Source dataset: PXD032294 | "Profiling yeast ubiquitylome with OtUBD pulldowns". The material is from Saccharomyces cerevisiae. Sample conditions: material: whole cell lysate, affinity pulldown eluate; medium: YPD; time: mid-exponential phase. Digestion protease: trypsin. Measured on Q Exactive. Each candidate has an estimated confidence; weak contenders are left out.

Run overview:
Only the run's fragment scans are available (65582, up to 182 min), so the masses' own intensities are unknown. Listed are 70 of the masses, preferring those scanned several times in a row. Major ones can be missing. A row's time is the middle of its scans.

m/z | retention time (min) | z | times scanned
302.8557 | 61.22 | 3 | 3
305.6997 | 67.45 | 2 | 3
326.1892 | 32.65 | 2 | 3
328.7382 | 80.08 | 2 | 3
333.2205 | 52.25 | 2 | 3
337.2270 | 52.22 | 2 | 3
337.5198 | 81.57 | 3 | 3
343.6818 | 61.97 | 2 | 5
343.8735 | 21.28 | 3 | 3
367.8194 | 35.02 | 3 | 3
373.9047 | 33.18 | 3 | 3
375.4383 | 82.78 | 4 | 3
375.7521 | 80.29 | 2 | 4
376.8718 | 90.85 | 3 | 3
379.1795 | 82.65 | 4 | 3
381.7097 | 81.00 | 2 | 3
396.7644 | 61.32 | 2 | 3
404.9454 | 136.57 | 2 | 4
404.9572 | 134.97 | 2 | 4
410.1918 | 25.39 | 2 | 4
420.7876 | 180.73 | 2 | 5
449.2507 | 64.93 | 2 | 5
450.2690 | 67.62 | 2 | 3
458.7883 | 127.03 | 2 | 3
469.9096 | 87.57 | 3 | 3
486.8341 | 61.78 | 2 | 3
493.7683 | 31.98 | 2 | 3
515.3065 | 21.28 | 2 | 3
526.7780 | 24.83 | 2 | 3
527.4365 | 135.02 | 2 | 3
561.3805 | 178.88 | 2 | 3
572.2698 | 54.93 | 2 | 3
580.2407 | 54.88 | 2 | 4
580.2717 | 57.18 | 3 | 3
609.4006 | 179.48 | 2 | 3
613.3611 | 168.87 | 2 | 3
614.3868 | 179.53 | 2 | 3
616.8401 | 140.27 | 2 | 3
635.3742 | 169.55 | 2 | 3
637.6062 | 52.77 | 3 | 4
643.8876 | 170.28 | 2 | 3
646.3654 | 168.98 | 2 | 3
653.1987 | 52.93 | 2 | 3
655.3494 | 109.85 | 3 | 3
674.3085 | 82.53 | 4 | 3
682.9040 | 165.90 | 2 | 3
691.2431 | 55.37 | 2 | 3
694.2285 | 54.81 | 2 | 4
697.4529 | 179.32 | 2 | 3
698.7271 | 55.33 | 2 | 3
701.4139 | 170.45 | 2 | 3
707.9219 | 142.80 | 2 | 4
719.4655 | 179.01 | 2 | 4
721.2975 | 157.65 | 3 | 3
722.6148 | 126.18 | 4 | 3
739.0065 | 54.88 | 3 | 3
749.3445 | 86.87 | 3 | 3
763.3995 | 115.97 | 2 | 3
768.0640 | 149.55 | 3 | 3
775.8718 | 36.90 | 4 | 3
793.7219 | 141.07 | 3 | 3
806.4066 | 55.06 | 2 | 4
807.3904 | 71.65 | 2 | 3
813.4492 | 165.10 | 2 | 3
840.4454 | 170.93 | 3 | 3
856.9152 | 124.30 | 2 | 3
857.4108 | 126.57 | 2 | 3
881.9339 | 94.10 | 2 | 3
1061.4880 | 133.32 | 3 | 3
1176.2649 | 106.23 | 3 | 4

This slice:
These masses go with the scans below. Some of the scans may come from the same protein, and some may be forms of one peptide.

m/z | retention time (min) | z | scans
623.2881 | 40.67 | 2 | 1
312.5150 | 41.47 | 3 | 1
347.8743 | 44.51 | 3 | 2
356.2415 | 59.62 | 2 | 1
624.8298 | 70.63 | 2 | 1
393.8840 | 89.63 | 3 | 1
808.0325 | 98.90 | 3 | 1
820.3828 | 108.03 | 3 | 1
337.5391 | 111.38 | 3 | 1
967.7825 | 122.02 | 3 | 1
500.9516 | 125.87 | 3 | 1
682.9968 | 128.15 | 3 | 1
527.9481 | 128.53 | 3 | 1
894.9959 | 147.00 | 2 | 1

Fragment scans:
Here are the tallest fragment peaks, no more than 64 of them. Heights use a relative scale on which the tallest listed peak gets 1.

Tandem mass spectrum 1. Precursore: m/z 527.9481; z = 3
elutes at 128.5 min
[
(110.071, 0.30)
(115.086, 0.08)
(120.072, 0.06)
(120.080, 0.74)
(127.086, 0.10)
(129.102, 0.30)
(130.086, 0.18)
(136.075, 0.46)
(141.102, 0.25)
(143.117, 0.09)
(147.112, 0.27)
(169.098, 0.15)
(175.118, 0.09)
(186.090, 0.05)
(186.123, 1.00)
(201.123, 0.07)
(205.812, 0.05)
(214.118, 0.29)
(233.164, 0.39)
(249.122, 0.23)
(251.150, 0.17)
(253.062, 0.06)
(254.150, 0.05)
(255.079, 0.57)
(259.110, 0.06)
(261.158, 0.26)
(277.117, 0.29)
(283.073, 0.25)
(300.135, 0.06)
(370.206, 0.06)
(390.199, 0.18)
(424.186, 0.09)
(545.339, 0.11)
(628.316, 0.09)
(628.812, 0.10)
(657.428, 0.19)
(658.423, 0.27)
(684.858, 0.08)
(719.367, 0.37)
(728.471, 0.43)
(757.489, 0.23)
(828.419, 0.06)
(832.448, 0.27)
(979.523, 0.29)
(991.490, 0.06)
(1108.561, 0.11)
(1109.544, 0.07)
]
Match: NVIFEFLSNKNEK (confidence 0.99)
Peaks accounted for: 120.080 is Imm-F, 129.102 is y1-H2O, 130.086 is y1-NH3, 147.112 is y1, 186.123 is a2, 214.118 is b2, 390.199 is y3, 424.186 is internal-FEF, 628.316 is y10(2+), 628.812 is y10(2+) iso1, 684.858 is y11(2+), 719.367 is y6, 832.448 is y7, 979.523 is y8, 1108.561 is y9

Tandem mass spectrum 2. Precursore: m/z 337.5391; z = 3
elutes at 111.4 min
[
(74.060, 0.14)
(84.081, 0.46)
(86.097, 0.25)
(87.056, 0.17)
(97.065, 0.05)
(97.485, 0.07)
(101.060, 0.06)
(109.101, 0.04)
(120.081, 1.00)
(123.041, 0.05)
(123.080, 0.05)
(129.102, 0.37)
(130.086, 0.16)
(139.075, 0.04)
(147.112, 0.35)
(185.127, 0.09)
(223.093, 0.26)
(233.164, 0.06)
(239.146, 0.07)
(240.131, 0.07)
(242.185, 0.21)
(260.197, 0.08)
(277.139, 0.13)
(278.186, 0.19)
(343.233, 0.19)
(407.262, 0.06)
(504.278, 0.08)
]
Match: KLTFNFLK (confidence 0.98)
Peaks accounted for: 74.060 is y1(2+), 84.081 is Imm-K-NH3, 86.097 is Imm-L/I, 87.056 is Imm-N, 120.081 is Imm-F, 129.102 is y1-H2O, 130.086 is y1-NH3, 147.112 is y1, 242.185 is b2, 260.197 is y2, 343.233 is b3, 407.262 is y3, 504.278 is y4-NH3

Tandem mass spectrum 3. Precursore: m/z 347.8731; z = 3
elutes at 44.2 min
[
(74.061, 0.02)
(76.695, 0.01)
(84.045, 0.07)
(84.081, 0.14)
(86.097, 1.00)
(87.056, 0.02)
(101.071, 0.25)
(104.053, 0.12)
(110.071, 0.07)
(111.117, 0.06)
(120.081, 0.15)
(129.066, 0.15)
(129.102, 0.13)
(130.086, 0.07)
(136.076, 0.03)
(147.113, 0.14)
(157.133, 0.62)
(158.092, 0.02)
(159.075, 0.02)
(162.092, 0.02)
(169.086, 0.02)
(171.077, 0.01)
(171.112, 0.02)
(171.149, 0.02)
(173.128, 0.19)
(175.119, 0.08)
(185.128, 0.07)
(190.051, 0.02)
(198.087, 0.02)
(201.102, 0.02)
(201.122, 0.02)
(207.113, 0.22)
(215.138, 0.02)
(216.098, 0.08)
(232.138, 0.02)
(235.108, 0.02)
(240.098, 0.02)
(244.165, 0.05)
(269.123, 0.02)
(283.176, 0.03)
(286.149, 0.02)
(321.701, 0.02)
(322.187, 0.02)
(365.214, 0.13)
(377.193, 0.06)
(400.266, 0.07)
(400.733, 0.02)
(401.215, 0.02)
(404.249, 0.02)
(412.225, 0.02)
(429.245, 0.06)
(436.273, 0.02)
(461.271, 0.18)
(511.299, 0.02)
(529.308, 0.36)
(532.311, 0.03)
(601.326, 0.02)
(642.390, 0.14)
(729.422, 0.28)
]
Match: AIGASIERPK (confidence 0.99)
Peaks accounted for: 74.061 is y1(2+), 84.045 is Imm-E-H2O, 84.081 is Imm-K-NH3, 86.097 is Imm-L/I, 101.071 is internal-GA-CO, 129.066 is internal-GA, 129.102 is y1-H2O, 130.086 is y1-NH3, 147.113 is y1, 157.133 is a2, 159.075 is internal-AS, 171.112 is internal-IG, 173.128 is internal-SI-CO, 185.128 is b2, 198.087 is internal-GAS-H2O, 201.122 is internal-SI, 216.098 is internal-GAS, 244.165 is y2, 286.149 is internal-ER, 321.701 is y5(2+), 365.214 is y6(2+), 400.266 is y3, 400.733 is y7(2+), 429.245 is y8(2+), 511.299 is y4-H2O, 529.308 is y4, 642.390 is y5, 729.422 is y6

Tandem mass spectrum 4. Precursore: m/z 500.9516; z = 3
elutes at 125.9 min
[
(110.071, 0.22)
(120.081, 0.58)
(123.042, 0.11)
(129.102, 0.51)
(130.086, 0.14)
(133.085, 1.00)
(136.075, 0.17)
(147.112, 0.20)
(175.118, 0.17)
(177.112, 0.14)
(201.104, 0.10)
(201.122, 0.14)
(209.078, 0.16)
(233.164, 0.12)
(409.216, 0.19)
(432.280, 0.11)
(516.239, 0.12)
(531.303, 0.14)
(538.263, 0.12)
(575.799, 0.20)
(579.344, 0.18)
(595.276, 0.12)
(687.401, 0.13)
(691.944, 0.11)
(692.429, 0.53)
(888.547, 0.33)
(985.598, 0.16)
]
Match: VSNNTPPVLFATLK (confidence 0.90)
Peaks accounted for: 120.081 is Imm-F, 129.102 is y1-H2O, 130.086 is y1-NH3, 147.112 is y1, 432.280 is y4, 516.239 is b5, 579.344 is y5, 595.276 is b6-H2O, 692.429 is y6, 888.547 is y8, 985.598 is y9

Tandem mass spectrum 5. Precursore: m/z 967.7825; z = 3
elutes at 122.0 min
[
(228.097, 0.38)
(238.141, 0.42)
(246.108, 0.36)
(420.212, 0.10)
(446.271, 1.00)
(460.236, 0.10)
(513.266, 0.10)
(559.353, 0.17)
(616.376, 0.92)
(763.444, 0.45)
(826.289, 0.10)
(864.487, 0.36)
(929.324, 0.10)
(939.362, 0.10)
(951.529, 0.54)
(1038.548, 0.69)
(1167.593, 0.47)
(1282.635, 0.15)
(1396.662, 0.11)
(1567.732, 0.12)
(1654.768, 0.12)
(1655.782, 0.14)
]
Match: SSALTASGNTDELSGNNDESSTFGISALR (confidence 0.99)
Peaks accounted for: 228.097 is b3-H2O, 246.108 is b3, 446.271 is y4, 460.236 is b5, 513.266 is b6-H2O, 559.353 is y5, 616.376 is y6, 763.444 is y7, 864.487 is y8, 951.529 is y9, 1038.548 is y10, 1167.593 is y11, 1282.635 is y12, 1396.662 is y13, 1567.732 is y15, 1654.768 is y16, 1655.782 is y16 iso1

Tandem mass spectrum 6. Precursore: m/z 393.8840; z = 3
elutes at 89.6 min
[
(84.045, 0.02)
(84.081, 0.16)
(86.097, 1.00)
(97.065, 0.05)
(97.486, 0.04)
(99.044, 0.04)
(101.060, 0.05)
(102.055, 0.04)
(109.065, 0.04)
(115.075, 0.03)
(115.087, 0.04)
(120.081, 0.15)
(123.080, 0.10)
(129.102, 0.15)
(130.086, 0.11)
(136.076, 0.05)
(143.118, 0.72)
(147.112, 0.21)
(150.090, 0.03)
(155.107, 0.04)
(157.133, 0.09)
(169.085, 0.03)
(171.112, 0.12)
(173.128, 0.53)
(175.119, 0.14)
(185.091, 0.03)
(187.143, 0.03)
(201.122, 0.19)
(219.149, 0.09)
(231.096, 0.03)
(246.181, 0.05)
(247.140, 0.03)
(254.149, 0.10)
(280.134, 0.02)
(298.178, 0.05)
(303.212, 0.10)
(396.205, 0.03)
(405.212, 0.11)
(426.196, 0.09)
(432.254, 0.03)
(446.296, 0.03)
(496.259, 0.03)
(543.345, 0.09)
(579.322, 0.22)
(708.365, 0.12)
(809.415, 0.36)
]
Match: GISLTEFEKR (confidence 0.99)
Peaks accounted for: 84.045 is Imm-E-H2O, 84.081 is Imm-K-NH3, 86.097 is Imm-L/I, 102.055 is Imm-E, 120.081 is Imm-F, 143.118 is a2, 171.112 is b2, 173.128 is internal-IS-CO, 175.119 is y1, 201.122 is internal-IS, 231.096 is internal-TE, 303.212 is y2, 396.205 is y6-H2O(2+), 405.212 is y6(2+), 432.254 is y3, 496.259 is y8-H2O(2+), 579.322 is y4, 708.365 is y5, 809.415 is y6

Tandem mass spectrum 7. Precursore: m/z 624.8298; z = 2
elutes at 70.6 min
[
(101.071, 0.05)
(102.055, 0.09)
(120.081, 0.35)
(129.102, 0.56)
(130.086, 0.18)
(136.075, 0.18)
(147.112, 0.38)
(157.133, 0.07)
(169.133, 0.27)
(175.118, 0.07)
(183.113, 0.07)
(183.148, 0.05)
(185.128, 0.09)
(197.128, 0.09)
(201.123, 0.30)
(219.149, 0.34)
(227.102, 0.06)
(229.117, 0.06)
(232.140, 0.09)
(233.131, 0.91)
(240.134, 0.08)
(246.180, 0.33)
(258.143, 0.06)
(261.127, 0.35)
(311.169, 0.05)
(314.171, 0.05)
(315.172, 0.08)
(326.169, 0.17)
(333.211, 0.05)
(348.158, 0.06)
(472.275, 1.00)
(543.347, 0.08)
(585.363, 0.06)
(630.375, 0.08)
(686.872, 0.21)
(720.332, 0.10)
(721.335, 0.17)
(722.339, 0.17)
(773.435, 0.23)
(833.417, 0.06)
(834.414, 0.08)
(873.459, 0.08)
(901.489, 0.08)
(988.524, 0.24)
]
Match: M[+15.9949]LSQTSIPEVK (confidence 0.99)
Peaks accounted for: 101.071 is Imm-Q, 102.055 is Imm-E, 129.102 is y1-H2O, 130.086 is y1-NH3, 147.112 is y1, 183.113 is internal-LS-H2O, 197.128 is b2-CH4SO, 201.123 is internal-LS, 227.102 is internal-PE, 233.131 is a2, 246.180 is y2, 261.127 is b2, 326.169 is internal-PEV, 348.158 is b3, 472.275 is y4, 585.363 is y5, 773.435 is y7, 901.489 is y8, 988.524 is y9
Likely interfering peptide: DIM[+15.9949]NESPISVK/2 at m/z 624.81, with 229.117 is b2, 333.211 is y3, 543.347 is y5, 630.375 is y6, 873.459 is y8

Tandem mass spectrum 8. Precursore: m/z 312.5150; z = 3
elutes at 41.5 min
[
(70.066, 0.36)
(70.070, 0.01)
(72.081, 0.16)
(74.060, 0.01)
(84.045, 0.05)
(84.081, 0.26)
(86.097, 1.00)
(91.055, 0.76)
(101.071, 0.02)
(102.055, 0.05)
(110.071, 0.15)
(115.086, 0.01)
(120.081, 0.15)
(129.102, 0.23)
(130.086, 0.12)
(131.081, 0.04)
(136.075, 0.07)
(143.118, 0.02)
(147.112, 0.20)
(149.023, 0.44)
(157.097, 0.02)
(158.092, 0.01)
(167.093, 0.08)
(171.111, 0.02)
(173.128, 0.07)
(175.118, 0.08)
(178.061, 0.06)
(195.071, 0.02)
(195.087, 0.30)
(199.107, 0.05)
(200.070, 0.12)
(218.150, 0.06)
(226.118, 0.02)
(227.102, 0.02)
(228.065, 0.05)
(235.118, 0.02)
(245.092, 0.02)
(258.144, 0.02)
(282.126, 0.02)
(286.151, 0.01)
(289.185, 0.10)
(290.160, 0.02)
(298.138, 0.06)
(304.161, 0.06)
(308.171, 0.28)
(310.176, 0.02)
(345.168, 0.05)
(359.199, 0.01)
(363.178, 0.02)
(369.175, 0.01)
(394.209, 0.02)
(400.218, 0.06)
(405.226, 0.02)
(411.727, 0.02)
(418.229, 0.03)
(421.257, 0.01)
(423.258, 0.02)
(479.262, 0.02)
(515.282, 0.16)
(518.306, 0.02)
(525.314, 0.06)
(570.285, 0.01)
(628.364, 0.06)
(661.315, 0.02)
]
Match: LGHLPEAAK (confidence 0.99)
Peaks accounted for: 70.066 is Imm-P, 74.060 is y1(2+), 84.045 is Imm-E-H2O, 84.081 is Imm-K-NH3, 86.097 is Imm-L/I, 102.055 is Imm-E, 110.071 is Imm-H, 129.102 is y1-H2O, 130.086 is y1-NH3, 143.118 is a2, 147.112 is y1, 167.093 is internal-GH-CO, 171.111 is b2, 195.087 is internal-GH, 199.107 is internal-PE-CO, 218.150 is y2, 227.102 is internal-PE, 258.144 is y5(2+), 289.185 is y3, 290.160 is b3-H2O, 298.138 is internal-PEA, 308.171 is b3, 369.175 is internal-PEAA, 400.218 is y4-H2O, 405.226 is internal-GHLP, 411.727 is y8(2+), 418.229 is y4, 421.257 is b4, 515.282 is y5, 518.306 is b5, 628.364 is y6

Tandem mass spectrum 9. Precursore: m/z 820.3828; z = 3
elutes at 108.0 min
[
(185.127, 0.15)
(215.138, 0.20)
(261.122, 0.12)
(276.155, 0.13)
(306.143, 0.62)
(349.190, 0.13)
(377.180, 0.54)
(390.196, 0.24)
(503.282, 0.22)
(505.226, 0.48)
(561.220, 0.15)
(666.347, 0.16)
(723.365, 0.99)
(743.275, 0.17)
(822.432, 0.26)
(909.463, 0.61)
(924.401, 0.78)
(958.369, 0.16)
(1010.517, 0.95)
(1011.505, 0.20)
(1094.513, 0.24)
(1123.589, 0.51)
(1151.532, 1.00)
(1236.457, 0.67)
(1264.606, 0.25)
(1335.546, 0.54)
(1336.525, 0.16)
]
Match: HTNM[+15.9949]ENTNYDVITSVGYLNEK via the M+1 peak (confidence 0.98)
Peaks accounted for: 215.138 is internal-IT, 276.155 is y2, 390.196 is y3, 503.282 is y4, 561.220 is b9(2+), 666.347 is y5, 723.365 is y6, 743.275 is b6, 822.432 is y7, 909.463 is y8, 958.369 is b8, 1010.517 is y9, 1123.589 is y10, 1236.457 is b10, 1335.546 is b11

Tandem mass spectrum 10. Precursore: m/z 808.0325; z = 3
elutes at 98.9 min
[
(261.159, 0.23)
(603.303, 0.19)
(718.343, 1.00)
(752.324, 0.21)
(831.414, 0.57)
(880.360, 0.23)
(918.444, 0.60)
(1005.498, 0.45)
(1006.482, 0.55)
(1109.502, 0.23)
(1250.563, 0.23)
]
Match: IFVM[+15.9949]EDEYQGSTSSIDEAEVR via the M+1 peak (confidence 0.90)
Peaks accounted for: 261.159 is b2, 603.303 is y5, 718.343 is y6, 831.414 is y7, 880.360 is b7, 918.444 is y8, 1005.498 is y9, 1250.563 is y12

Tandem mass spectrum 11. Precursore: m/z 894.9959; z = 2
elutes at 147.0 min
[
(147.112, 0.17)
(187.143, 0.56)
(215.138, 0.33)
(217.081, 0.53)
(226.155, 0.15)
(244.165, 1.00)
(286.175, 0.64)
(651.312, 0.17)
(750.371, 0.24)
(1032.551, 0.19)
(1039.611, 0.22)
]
Match: SELPSHVVQLLDNLPK (confidence 0.90)
Peaks accounted for: 147.112 is y1, 217.081 is b2, 226.155 is y2-H2O, 244.165 is y2, 651.312 is b6, 750.371 is b7, 1039.611 is y9

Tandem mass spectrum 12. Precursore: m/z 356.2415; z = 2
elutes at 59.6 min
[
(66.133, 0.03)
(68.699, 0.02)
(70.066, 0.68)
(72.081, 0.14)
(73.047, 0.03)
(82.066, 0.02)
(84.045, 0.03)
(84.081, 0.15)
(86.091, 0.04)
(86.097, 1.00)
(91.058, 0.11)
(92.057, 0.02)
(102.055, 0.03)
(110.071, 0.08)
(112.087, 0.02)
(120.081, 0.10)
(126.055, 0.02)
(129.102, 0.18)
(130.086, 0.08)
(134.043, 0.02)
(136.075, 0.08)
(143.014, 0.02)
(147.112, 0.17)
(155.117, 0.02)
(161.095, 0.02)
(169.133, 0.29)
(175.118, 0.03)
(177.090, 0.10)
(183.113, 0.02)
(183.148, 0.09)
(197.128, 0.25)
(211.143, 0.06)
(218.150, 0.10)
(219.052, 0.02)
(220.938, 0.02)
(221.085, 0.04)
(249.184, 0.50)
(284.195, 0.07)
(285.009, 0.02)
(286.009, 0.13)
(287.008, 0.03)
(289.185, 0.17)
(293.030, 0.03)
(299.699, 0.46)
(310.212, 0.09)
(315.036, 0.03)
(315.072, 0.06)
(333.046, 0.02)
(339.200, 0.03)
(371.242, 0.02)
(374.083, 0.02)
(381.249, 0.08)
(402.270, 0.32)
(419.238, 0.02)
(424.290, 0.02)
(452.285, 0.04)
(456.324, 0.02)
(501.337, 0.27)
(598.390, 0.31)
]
Match: LPVIAAK (confidence 0.99)
Peaks accounted for: 70.066 is Imm-P, 72.081 is Imm-V, 84.081 is Imm-K-NH3, 86.097 is Imm-L/I, 129.102 is y1-H2O, 130.086 is y1-NH3, 147.112 is y1, 169.133 is internal-PV-CO, 183.148 is a2, 197.128 is internal-PV, 211.143 is b2, 218.150 is y2, 284.195 is internal-VIA, 289.185 is y3, 299.699 is y6(2+), 310.212 is b3, 381.249 is internal-PVIA, 402.270 is y4, 452.285 is internal-PVIAA, 501.337 is y5, 598.390 is y6

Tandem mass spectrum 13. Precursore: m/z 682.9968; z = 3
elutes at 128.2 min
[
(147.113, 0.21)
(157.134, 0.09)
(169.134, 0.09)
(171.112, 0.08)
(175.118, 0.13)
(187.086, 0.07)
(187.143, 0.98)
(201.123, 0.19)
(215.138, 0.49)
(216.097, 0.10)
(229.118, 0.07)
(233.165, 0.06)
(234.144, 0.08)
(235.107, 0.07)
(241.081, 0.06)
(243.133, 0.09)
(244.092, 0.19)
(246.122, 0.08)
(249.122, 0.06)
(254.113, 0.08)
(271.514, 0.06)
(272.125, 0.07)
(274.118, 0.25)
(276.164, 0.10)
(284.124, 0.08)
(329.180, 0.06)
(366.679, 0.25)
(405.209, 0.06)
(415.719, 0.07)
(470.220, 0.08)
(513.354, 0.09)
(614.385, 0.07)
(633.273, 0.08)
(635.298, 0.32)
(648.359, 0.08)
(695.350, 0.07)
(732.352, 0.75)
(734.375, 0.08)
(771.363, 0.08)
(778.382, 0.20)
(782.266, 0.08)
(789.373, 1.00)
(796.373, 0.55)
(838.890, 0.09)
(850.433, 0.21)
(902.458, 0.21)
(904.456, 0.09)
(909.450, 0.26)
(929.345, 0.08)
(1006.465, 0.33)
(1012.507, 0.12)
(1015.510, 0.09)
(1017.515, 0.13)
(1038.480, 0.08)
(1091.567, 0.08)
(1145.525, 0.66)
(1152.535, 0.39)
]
Match: KGTNFFTFSDLGPTEETR (confidence 0.90)
Peaks accounted for: 175.118 is y1, 276.164 is y2, 366.679 is y6(2+), 405.209 is y3, 635.298 is y5, 695.350 is b6, 732.352 is y6, 771.363 is y7-H2O, 778.382 is b7-H2O, 789.373 is y7, 902.458 is y8, 1145.525 is b10

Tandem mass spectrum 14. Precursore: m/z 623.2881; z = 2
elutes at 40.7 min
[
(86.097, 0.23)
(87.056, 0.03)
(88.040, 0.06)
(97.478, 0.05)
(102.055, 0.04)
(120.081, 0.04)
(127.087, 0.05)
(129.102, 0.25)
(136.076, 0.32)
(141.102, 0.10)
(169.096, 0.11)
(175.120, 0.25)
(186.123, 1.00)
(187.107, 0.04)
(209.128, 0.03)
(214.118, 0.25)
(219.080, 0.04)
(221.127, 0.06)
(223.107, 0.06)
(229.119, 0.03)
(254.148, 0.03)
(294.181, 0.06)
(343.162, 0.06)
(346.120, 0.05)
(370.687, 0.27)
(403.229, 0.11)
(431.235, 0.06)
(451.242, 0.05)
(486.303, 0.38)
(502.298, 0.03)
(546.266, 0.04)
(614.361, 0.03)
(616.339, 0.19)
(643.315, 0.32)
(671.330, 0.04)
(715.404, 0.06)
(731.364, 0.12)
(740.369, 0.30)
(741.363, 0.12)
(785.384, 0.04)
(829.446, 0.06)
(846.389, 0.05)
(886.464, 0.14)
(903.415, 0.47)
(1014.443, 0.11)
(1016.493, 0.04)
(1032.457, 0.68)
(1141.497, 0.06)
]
Match: NVEGDDNVVER (confidence 0.99)
Peaks accounted for: 87.056 is a1, 88.040 is Imm-D, 102.055 is Imm-E, 175.120 is y1, 186.123 is a2, 214.118 is b2, 229.119 is internal-VE, 343.162 is b3, 403.229 is y3, 502.298 is y4, 616.339 is y5, 731.364 is y6, 846.389 is y7, 903.415 is y8, 1014.443 is y9-H2O, 1032.457 is y9

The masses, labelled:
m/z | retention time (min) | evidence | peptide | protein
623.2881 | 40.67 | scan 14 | NVEGDDNVVER | YKL075C
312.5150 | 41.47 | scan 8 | LGHLPEAAK | BCH1
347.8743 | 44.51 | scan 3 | AIGASIERPK | CIT2
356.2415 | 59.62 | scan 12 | LPVIAAK | CIT2
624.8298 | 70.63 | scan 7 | M[+15.9949]LSQTSIPEVK | BCH1
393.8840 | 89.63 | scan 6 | GISLTEFEKR | YDL157C
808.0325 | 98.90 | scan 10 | IFVM[+15.9949]EDEYQGSTSSIDEAEVR via the M+1 peak | BCH1
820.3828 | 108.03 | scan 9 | HTNM[+15.9949]ENTNYDVITSVGYLNEK via the M+1 peak | YKL075C
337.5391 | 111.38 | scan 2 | KLTFNFLK | YKL075C
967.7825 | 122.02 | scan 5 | SSALTASGNTDELSGNNDESSTFGISALR | ARC40
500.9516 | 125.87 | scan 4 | VSNNTPPVLFATLK | ARC40
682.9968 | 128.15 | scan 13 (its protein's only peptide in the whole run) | KGTNFFTFSDLGPTEETR | HMX1 (rests on one peptide)
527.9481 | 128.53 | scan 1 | NVIFEFLSNKNEK | YDR222W
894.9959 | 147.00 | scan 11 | SELPSHVVQLLDNLPK | CIT2

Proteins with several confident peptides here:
- Scans 2, 9 and 14: 3 peptides of Uncharacterized protein YKL075C (YKL075C, P36083). These scans cover residues 54-82 and 416-426 of its 450 residues.
- Scans 3, 11 and 12: 3 peptides of Citrate synthase, peroxisomal (CIT2, P08679). These scans cover residues 138-153, 202-208 and 433-442 of its 460 residues.
- Scans 4 and 5: 2 peptides of Actin-related protein 2/3 complex subunit 1 (ARC40, P38328). These scans cover residues 47-60 and 302-330 of its 384 residues.
- Scans 7, 8 and 10: 3 peptides of Protein BCH1 (BCH1, Q05029). These scans cover residues 1-11, 503-523 and 588-596 of its 724 residues.